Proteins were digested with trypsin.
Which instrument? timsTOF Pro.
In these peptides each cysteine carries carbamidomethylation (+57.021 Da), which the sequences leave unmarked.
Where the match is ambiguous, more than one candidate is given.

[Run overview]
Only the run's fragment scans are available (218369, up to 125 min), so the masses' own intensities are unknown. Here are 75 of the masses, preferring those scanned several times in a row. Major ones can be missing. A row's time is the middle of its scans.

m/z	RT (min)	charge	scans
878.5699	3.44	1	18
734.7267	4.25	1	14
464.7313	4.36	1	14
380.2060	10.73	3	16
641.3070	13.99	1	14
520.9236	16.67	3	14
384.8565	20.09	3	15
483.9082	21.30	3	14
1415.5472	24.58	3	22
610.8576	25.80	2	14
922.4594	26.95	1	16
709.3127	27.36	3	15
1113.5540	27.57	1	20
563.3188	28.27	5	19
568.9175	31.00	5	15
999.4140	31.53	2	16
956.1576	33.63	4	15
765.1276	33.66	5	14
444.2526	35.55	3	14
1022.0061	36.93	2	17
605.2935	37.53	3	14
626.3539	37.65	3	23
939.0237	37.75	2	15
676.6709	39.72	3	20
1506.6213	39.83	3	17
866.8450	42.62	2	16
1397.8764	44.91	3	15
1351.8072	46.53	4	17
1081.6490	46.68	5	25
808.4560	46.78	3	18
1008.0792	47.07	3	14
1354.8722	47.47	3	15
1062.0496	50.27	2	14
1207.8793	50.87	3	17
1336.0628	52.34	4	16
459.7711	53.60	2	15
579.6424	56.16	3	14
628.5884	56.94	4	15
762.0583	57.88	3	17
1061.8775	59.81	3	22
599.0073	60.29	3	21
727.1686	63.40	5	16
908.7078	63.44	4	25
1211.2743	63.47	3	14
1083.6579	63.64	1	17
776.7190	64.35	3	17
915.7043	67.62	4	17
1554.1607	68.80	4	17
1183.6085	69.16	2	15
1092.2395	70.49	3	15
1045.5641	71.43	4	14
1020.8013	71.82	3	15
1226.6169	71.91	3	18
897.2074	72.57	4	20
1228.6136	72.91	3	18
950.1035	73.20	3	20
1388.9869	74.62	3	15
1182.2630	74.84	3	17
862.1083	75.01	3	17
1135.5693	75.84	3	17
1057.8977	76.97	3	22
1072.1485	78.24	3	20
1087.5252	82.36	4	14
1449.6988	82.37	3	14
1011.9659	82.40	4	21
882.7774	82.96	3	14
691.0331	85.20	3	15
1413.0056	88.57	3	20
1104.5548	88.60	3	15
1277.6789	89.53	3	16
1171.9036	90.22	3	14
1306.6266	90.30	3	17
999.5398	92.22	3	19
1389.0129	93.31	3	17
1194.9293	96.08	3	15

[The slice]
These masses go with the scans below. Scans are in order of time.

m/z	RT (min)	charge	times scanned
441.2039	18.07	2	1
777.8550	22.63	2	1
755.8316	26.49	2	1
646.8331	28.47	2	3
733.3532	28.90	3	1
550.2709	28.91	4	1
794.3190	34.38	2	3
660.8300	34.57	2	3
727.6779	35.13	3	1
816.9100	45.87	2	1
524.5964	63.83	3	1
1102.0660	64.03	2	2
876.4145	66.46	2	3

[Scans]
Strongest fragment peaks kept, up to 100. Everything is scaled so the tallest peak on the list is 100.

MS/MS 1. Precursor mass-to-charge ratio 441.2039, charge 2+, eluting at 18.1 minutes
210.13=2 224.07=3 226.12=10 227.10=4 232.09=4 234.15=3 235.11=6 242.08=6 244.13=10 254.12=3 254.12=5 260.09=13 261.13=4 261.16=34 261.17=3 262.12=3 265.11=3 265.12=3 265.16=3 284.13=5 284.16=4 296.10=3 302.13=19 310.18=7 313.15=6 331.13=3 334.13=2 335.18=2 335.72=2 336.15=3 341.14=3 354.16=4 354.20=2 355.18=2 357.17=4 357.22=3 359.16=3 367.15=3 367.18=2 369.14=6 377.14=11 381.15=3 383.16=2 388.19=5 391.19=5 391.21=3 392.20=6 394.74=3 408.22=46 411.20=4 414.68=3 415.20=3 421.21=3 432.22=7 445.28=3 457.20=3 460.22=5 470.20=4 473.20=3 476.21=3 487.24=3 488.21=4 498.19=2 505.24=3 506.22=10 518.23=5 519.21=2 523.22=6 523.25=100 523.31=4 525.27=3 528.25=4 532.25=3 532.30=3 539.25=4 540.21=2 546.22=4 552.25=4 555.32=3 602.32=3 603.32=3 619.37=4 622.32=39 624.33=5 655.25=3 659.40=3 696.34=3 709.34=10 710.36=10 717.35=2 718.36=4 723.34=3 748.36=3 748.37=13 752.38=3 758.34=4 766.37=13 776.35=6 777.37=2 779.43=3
First choice: DGSVDFNK
Reliability: confident, 99%
Interpreted peaks: 232.09 (a3), 242.08 (b3-H2O), 260.09 (b3), 261.16 (y2), 284.13 (int(SVD-H2O)), 302.13 (int(SVD)), 341.14 (b4-H2O), 355.18 (y6²⁺), 359.16 (b4), 377.14 (int(DFN)), 391.19 (y3-NH3), 408.22 (y3), 476.21 (int(VDFN)), 505.24 (y4-H2O), 506.22 (y4-NH3), 523.25 (y4), 622.32 (y5), 709.34 (y6), 748.36 (y7-H2O), 766.37 (y7)

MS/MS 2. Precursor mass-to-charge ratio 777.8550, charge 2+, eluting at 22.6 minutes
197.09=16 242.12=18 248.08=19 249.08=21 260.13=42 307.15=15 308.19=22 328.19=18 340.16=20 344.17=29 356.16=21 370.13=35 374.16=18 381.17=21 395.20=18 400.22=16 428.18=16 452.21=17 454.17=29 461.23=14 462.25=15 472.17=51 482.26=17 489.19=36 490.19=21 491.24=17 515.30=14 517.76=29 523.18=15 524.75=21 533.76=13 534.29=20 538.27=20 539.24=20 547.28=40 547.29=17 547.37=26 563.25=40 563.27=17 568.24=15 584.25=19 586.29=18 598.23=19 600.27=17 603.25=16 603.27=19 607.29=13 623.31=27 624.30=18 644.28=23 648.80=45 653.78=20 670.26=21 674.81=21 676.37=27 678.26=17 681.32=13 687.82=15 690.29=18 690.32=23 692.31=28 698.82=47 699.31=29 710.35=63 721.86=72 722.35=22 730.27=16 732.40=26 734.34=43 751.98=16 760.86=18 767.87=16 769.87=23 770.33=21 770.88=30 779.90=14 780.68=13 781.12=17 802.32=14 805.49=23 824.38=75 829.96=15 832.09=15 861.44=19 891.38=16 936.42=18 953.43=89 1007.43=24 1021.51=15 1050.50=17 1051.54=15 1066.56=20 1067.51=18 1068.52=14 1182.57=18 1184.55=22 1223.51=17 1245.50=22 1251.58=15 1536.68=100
First choice: SATNDLENYDKER
Reliability: confident, 99%
Interpreted peaks: 242.12 (b3-H2O), 356.16 (b4-H2O), 374.16 (b4), 472.17 (b5-NH3), 489.19 (b5), 524.75 (y8-H2O²⁺), 533.76 (y8²⁺), 547.29 (y4), 690.32 (y11-NH3²⁺), 698.82 (y11²⁺), 710.35 (y5), 734.34 (y12²⁺), 824.38 (y6), 936.42 (y7-NH3), 953.43 (y7)

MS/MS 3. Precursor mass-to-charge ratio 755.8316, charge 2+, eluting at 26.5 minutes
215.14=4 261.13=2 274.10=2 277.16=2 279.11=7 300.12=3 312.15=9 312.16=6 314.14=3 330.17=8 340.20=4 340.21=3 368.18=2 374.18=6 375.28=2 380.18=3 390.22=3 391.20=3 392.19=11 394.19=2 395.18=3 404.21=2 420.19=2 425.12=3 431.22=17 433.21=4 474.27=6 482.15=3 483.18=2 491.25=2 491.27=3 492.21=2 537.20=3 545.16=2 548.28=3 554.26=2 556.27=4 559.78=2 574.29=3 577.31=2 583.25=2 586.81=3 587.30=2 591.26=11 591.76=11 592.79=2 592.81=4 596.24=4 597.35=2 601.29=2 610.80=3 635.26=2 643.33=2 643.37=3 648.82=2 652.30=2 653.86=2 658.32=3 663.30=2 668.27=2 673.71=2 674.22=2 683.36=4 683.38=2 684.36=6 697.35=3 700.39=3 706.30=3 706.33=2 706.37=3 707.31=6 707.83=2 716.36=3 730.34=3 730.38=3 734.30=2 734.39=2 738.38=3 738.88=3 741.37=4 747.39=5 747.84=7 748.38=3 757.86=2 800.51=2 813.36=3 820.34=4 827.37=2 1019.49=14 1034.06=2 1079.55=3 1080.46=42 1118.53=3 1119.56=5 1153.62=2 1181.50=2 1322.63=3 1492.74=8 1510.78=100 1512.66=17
First choice: DTITPYNAEDSER
Reliability: confident, 99%
Interpreted peaks: 312.15 (b3-H2O), 330.17 (b3), 391.20 (y3), 431.22 (b4), 492.21 (y8²⁺), 591.26 (y10²⁺), 635.26 (y5), 706.30 (y6), 820.34 (y7), 1080.46 (y9), 1181.50 (y10)

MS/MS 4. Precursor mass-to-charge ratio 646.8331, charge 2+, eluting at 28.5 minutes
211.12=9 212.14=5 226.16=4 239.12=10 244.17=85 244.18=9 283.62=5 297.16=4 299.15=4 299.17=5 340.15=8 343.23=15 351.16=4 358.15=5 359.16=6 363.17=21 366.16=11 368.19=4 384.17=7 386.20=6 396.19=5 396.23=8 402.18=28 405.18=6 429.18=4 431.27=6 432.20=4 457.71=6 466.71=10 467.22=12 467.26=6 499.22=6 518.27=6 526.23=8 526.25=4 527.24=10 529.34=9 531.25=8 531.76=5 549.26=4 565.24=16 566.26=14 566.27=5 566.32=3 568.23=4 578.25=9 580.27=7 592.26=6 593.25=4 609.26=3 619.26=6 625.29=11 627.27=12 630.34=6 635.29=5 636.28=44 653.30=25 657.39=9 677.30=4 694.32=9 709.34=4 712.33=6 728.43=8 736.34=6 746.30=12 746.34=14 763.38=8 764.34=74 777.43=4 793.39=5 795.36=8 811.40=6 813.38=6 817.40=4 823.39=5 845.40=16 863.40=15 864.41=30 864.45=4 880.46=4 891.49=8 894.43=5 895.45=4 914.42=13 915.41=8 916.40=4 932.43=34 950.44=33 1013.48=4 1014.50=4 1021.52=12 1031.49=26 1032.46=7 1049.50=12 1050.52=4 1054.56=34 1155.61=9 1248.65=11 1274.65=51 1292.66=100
First choice: HTYYAQVSVPK
Reliability: confident, 99%
Interpreted peaks: 211.12 (a2), 239.12 (b2), 244.17 (y2), 343.23 (y3), 363.17 (int(YAQ)), 384.17 (b3-H2O), 386.20 (int(AQVS)), 402.18 (b3), 432.20 (b7²⁺), 466.71 (b8-H2O²⁺), 467.22 (b8-NH3²⁺), 499.22 (int(TYYA)), 526.23 (int(YYAQ)), 529.34 (y5), 565.24 (b4), 636.28 (b5), 657.39 (y6), 728.43 (y7), 736.34 (a6), 746.34 (b6-H2O), 764.34 (b6), 845.40 (b7-H2O), 863.40 (b7), 891.49 (y8), 932.43 (b8-H2O), 950.44 (b8), 1031.49 (b9-H2O), 1032.46 (b9-NH3), 1049.50 (b9), 1054.56 (y9), 1155.61 (y10), 1292.66 (prec)

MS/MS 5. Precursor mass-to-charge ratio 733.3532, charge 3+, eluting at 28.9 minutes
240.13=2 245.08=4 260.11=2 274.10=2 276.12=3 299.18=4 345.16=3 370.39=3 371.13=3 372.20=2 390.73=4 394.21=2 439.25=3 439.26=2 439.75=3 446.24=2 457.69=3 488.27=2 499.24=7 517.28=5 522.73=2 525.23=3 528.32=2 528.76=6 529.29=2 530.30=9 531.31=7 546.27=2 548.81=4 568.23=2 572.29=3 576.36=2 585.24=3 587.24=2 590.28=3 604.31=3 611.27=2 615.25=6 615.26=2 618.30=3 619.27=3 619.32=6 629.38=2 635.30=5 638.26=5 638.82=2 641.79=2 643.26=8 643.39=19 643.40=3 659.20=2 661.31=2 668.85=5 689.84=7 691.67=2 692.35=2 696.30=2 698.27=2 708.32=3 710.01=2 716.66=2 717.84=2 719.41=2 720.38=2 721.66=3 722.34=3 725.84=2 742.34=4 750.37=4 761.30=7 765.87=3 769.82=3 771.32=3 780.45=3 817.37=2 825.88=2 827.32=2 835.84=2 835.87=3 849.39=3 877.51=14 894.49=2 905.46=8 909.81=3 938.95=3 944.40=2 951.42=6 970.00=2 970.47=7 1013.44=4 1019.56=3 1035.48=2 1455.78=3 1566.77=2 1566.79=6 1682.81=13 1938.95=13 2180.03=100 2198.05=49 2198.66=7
First choice: QMEKDETVGESSPHIANIGR
Reliability: confident, 99%
Interpreted peaks: 260.11 (b2), 274.10 (int(GES)), 371.13 (b3-H2O), 390.73 (y7²⁺), 439.26 (y8²⁺), 499.24 (b4-H2O), 517.28 (y10-H2O²⁺), 530.30 (y5), 615.25 (b5-NH3), 619.32 (y12²⁺), 643.39 (y6), 668.85 (y13²⁺), 761.30 (b6), 769.82 (b14-NH3²⁺), 780.45 (y7), 825.88 (b15-H2O²⁺), 877.51 (y8), 905.46 (y17²⁺), 944.40 (b8-NH3), 1035.48 (y19²⁺), 1566.79 (y15), 1938.95 (y18), 2198.05 (prec)

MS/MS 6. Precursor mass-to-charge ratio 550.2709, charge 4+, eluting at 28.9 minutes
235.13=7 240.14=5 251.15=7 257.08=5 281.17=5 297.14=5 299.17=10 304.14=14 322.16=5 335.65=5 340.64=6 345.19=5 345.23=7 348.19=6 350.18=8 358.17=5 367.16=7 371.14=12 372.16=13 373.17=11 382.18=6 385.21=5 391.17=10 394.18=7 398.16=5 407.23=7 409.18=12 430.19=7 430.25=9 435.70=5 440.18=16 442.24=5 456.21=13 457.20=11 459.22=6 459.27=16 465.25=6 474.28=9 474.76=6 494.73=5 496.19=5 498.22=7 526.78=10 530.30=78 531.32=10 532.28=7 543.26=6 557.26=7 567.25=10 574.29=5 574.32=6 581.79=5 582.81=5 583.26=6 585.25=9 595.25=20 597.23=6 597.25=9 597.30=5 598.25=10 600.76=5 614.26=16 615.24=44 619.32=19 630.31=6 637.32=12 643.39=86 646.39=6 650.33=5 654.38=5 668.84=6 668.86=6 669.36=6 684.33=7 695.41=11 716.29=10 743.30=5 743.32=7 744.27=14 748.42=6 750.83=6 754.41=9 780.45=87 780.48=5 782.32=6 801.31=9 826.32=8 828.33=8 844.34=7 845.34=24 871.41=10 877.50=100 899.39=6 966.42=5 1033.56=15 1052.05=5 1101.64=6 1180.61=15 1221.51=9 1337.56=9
Same neutral mass as scan 5, at another charge and at about the same time. The peaks in common include scan 5's y5, y6, y7, y8, y12²⁺ and y13²⁺.
First choice: QMEKDETVGESSPHIANIGR
Reliability: fairly confident, 90%
Interpreted peaks: 251.15 (int(HI)), 299.17 (int(IAN)), 345.23 (y3), 371.14 (b3-H2O), 372.16 (b6-H2O²⁺), 373.17 (int(EKD)), 442.24 (y4-NH3), 459.27 (y4), 530.30 (y5), 614.26 (b5-H2O), 615.24 (b5-NH3), 619.32 (y12²⁺), 643.39 (y6), 668.86 (y13²⁺), 743.30 (b6-H2O), 744.27 (b6-NH3), 780.45 (y7), 844.34 (b7-H2O), 845.34 (b7-NH3), 877.50 (y8), 1033.56 (y10-H2O), 1180.61 (y11)

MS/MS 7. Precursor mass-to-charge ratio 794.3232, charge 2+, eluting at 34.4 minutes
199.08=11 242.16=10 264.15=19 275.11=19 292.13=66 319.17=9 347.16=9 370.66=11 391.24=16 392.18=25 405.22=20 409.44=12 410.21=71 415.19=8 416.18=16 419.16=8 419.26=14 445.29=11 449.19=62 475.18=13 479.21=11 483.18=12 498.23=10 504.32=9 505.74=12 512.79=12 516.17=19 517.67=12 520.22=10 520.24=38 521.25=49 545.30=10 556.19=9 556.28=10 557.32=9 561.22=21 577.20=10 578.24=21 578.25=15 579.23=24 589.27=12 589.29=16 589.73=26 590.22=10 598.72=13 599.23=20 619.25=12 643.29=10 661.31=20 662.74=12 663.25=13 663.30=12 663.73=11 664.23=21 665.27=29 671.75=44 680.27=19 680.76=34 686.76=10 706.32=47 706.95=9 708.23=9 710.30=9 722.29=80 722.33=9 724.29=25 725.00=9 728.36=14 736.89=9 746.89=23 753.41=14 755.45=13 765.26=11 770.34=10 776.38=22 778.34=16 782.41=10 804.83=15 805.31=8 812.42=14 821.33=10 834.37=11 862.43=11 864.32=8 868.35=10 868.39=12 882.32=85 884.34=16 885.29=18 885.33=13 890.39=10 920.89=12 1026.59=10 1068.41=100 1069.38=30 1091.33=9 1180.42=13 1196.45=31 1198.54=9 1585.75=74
First choice: DIYQWCGSECNR
Reliability: confident, 99%
Interpreted peaks: 392.18 (b3), 449.19 (y3), 520.24 (b4), 578.24 (y4), 589.73 (y9-H2O²⁺), 590.22 (y9-NH3²⁺), 598.72 (y9²⁺), 665.27 (y5), 671.75 (y10-NH3²⁺), 680.27 (y10²⁺), 706.32 (b5), 722.29 (y6), 864.32 (y7-H2O), 882.32 (y7), 1068.41 (y8), 1196.45 (y9)

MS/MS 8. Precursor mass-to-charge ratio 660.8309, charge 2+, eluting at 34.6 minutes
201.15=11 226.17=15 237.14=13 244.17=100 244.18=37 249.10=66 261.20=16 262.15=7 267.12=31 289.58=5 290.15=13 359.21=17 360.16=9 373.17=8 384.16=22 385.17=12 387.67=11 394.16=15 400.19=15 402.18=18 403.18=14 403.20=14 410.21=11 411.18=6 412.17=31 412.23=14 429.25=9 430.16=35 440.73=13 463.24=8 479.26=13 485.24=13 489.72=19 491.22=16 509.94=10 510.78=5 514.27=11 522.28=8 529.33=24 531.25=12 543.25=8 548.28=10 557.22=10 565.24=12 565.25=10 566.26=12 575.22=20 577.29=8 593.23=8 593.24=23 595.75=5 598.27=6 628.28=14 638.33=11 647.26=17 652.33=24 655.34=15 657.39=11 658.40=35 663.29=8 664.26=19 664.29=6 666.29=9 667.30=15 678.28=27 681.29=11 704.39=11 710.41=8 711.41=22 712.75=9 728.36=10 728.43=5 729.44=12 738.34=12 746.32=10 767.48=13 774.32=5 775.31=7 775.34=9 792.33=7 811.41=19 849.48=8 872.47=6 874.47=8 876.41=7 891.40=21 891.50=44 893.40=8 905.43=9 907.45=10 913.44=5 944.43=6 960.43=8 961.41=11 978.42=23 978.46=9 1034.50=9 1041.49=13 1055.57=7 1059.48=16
Against scan 4, this peptide measures about 28.00 Da heavier. The peaks in common include scan 4's y2, y5, y6, y7 and y8. Shifted by that mass: scan 4's b4 to 593.24, b5 to 664.26, b6 to 792.33, b7 to 891.40, b8 to 978.42.
First choice: [+27.9949]-HTYYAQVSVPK
Reliability: fairly confident, 85%
Interpreted peaks: 244.17 (y2), 249.10 (b2-H2O), 387.67 (b6-H2O²⁺), 402.18 (a3), 412.17 (b3-H2O), 489.72 (b8²⁺), 529.33 (y5), 565.24 (a4), 575.22 (b4-H2O), 593.24 (b4), 652.33 (prec-NH3²⁺), 657.39 (y6), 664.26 (b5), 710.41 (y7-H2O), 711.41 (y7-NH3), 728.43 (y7), 774.32 (b6-H2O), 775.31 (b6-NH3), 792.33 (b6), 874.47 (y8-NH3), 891.40 (b7), 891.50 (y8), 960.43 (b8-H2O), 961.41 (b8-NH3), 978.42 (b8), 1059.48 (b9-H2O)

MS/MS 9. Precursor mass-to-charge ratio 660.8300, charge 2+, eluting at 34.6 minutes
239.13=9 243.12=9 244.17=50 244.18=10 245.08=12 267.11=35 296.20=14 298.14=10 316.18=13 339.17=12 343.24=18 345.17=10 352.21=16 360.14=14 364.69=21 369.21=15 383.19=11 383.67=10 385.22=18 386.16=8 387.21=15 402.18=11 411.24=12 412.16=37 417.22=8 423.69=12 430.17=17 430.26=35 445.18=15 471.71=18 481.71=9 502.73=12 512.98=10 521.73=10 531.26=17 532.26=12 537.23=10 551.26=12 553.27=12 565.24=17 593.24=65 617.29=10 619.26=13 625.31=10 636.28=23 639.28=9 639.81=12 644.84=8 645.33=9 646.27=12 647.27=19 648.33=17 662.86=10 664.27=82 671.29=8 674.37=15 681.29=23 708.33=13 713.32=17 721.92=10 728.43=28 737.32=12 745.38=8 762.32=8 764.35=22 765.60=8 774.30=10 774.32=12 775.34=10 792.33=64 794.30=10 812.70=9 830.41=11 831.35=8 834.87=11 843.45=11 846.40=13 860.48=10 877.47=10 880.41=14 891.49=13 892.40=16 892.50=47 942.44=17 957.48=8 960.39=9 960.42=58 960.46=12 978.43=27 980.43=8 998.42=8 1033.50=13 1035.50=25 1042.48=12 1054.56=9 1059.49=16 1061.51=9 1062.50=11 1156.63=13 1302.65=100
Same precursor as scan 8 and at about the same time. Shared peaks include that scan's b4, b5, b6, b8, y2, y7 and y8.
First choice: [+27.9949]-HTYYAQVSVPK
Reliability: leaning, 80%
Other candidates: HT[+27.9949]YYAQVSVPK, doubtful, 10%
Same sequence; the site is what is uncertain.
Interpreted peaks (top candidate): 244.17 (y2), 267.11 (b2), 402.18 (a3), 412.16 (b3-H2O), 430.17 (b3), 430.26 (y4), 565.24 (a4), 593.24 (b4), 646.27 (b5-H2O), 664.27 (b5), 728.43 (y7), 774.32 (b6-H2O), 792.33 (b6), 891.49 (y8), 960.42 (b8-H2O), 978.43 (b8), 1054.56 (y9), 1059.49 (b9-H2O)

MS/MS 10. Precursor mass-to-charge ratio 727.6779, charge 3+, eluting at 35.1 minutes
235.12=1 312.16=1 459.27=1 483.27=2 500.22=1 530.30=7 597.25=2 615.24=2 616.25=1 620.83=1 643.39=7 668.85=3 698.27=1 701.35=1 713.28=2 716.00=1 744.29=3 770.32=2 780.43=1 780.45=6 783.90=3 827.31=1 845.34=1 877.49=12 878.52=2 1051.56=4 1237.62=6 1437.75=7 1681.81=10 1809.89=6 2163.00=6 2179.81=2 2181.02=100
Against scan 5, this peptide measures about 17.03 Da lighter. Recurring here: that scan's y5, y6, y7 and y13²⁺. Shifted by that mass: scan 5's b6 to 744.29.
First choice: [-17.0265]-QMEKDETVGESSPHIANIGR
Reliability: confident, 99%
Interpreted peaks: 459.27 (y4), 500.22 (b4), 530.30 (y5), 615.24 (b5), 643.39 (y6), 668.85 (y13²⁺), 744.29 (b6), 780.45 (y7), 783.90 (y15²⁺), 827.31 (b7-H2O), 845.34 (b7), 877.49 (y8), 1051.56 (y10), 1237.62 (y12), 1437.75 (y14), 1681.81 (y16), 1809.89 (y17), 2181.02 (prec)

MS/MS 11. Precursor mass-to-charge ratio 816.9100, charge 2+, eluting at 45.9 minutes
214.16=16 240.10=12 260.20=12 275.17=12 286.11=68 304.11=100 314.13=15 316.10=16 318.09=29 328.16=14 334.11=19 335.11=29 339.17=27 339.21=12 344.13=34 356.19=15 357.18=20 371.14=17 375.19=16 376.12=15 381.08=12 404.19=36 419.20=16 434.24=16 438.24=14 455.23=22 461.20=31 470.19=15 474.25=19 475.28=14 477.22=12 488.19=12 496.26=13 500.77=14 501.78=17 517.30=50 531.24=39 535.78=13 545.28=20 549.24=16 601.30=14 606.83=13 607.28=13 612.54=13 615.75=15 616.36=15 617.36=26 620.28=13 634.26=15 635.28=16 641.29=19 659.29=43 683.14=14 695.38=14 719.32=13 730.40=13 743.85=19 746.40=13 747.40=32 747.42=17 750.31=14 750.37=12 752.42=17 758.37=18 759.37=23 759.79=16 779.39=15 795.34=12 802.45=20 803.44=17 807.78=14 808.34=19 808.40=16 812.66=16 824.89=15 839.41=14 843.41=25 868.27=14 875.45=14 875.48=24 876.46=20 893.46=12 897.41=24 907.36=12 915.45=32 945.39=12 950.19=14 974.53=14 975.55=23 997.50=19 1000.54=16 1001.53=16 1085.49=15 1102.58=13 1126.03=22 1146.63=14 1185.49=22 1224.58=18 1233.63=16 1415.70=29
First choice: SSEVQQVQMVVDGVK
Reliability: confident, 99%
Interpreted peaks: 286.11 (b3-H2O), 304.11 (b3), 356.19 (int(VQQ)), 438.24 (y8²⁺), 517.30 (y5), 531.24 (b5), 606.83 (y11-H2O²⁺), 616.36 (y6), 641.29 (b6-H2O), 659.29 (b6), 747.40 (y7), 758.37 (b7), 808.40 (prec-NH3²⁺), 875.48 (y8), 974.53 (y9), 1102.58 (y10)

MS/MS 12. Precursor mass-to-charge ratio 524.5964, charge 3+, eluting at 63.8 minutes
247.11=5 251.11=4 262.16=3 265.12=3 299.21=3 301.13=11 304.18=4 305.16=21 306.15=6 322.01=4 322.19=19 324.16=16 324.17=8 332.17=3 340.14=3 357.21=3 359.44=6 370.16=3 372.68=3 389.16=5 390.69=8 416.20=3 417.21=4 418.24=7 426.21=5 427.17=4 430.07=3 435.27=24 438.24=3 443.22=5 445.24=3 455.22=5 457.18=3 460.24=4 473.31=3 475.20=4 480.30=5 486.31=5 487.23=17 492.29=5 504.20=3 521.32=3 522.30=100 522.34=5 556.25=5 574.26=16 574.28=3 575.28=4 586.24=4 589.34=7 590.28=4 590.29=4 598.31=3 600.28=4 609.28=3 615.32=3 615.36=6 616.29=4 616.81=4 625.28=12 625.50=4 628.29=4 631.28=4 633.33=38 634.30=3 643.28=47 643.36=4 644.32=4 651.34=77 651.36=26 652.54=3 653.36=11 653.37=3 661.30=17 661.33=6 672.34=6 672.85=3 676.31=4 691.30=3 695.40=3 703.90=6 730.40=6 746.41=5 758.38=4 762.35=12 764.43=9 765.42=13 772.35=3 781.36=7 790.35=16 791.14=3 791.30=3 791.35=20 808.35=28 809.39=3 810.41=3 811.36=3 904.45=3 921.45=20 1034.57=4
First choice: SVHYSSFLESLFR
Reliability: confident, 99%
Interpreted peaks: 301.13 (int(HY)), 305.16 (y2-NH3), 306.15 (b3-H2O), 322.19 (y2), 324.16 (b3), 418.24 (y3-NH3), 435.27 (y3), 487.23 (b4), 522.30 (y4), 556.25 (b5-H2O), 574.26 (b5), 616.81 (b11-H2O²⁺), 633.33 (y5-H2O), 643.28 (b6-H2O), 651.34 (y5), 661.30 (b6), 746.41 (y6-H2O), 764.43 (y6), 790.35 (b7-H2O), 808.35 (b7), 921.45 (b8)

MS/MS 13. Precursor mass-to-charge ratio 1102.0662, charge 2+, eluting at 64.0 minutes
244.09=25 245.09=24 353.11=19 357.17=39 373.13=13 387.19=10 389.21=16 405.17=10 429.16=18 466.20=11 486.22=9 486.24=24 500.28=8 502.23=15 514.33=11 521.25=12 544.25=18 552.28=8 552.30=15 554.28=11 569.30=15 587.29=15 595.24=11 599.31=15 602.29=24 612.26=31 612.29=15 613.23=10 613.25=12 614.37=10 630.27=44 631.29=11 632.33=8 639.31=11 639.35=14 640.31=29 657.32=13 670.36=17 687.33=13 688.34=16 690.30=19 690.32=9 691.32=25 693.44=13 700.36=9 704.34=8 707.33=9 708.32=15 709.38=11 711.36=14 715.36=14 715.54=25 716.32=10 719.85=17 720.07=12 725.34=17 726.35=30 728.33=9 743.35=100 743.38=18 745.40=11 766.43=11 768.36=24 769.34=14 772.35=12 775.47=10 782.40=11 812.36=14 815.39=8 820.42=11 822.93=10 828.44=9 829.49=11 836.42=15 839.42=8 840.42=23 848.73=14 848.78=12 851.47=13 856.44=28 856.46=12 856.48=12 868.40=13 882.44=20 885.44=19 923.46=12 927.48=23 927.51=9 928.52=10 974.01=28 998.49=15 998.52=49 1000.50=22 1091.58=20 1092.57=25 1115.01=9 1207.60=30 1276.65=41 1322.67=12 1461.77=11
First choice: GSLEDQIIAANPLLESYGNAK
Reliability: confident, 99%
Interpreted peaks: 387.19 (b4), 389.21 (y4), 486.22 (int(LEDQ)), 552.28 (y5), 612.26 (b6-H2O), 613.25 (b6-NH3), 630.27 (b6), 639.31 (y6), 715.36 (a7), 725.34 (b7-H2O), 743.35 (b7), 768.36 (y7), 839.42 (b8-NH3), 851.47 (y16²⁺), 856.44 (b8), 927.48 (b9), 998.52 (b10), 1091.58 (y10), 1276.65 (y12), 1322.67 (b13)

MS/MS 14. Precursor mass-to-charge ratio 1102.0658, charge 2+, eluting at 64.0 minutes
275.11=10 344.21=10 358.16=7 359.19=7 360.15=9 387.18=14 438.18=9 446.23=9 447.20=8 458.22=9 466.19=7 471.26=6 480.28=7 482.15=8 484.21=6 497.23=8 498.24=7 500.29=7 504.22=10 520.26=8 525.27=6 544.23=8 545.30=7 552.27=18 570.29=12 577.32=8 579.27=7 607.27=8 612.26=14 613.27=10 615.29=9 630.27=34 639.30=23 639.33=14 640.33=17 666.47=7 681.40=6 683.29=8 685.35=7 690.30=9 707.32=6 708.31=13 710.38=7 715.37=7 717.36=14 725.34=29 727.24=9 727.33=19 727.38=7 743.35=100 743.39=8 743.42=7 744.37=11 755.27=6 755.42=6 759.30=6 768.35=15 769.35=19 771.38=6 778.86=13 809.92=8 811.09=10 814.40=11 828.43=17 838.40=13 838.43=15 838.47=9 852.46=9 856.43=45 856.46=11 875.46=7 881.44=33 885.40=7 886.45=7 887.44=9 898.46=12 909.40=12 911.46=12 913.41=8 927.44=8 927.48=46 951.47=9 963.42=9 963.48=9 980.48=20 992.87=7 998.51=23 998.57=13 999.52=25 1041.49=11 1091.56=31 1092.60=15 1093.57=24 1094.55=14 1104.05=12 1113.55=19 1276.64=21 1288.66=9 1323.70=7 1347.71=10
Same precursor as scan 13 and at about the same time. Recurring here: scan 13's b8, b9, b10, y5, y6, y7, y10 and y12.
First choice: GSLEDQIIAANPLLESYGNAK
Reliability: confident, 99%
Interpreted peaks: 359.19 (a4), 387.18 (b4), 484.21 (b5-H2O), 552.27 (y5), 612.26 (b6-H2O), 630.27 (b6), 639.30 (y6), 725.34 (b7-H2O), 743.35 (b7), 768.35 (y7), 838.43 (b8-H2O), 856.43 (b8), 881.44 (y8), 927.48 (b9), 998.51 (b10), 999.52 (b10 iso1), 1091.56 (y10), 1093.57 (prec-NH3²⁺), 1094.55 (b11-H2O), 1276.64 (y12), 1347.71 (y13)

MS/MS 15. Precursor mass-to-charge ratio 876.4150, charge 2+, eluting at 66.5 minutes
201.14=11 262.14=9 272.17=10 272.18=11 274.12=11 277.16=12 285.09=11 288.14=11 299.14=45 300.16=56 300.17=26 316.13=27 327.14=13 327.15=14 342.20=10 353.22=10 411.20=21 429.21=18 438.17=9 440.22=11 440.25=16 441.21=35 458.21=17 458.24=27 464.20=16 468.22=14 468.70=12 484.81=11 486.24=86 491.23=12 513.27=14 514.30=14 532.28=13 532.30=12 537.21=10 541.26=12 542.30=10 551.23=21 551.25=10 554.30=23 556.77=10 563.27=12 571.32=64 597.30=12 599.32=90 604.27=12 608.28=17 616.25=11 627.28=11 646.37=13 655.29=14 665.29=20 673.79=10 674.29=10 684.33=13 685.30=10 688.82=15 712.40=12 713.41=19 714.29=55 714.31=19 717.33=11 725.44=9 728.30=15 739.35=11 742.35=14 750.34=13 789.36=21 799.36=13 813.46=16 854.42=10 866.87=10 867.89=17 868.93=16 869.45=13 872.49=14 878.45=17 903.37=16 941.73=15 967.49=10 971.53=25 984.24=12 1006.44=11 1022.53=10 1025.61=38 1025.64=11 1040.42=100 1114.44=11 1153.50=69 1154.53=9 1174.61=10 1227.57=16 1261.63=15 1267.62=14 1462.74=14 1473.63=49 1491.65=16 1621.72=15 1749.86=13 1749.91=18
First choice: GLEWIIYYYSDSDK
Reliability: confident, 99%
Interpreted peaks: 262.14 (y2), 300.16 (b3), 411.20 (int(LEW-H2O)), 429.21 (int(LEW)), 458.24 (a4), 464.20 (y4), 468.22 (b4-H2O), 486.24 (b4), 542.30 (int(LEWI)), 551.23 (y5), 571.32 (a5), 599.32 (b5), 712.40 (b6), 714.29 (y6), 867.89 (prec-NH3²⁺), 1040.42 (y8), 1153.50 (y9)

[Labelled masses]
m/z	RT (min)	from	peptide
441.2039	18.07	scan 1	DGSVDFNK
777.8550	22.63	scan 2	SATNDLENYDKER
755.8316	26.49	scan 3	DTITPYNAEDSER
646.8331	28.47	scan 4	HTYYAQVSVPK
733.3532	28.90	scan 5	QMEKDETVGESSPHIANIGR
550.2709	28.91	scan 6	QMEKDETVGESSPHIANIGR
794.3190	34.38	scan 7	DIYQWCGSECNR
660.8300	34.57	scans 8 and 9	[+27.9949]-HTYYAQVSVPK
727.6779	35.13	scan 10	[-17.0265]-QMEKDETVGESSPHIANIGR
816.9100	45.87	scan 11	SSEVQQVQMVVDGVK
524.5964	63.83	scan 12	SVHYSSFLESLFR
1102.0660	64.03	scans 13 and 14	GSLEDQIIAANPLLESYGNAK
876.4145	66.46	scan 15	GLEWIIYYYSDSDK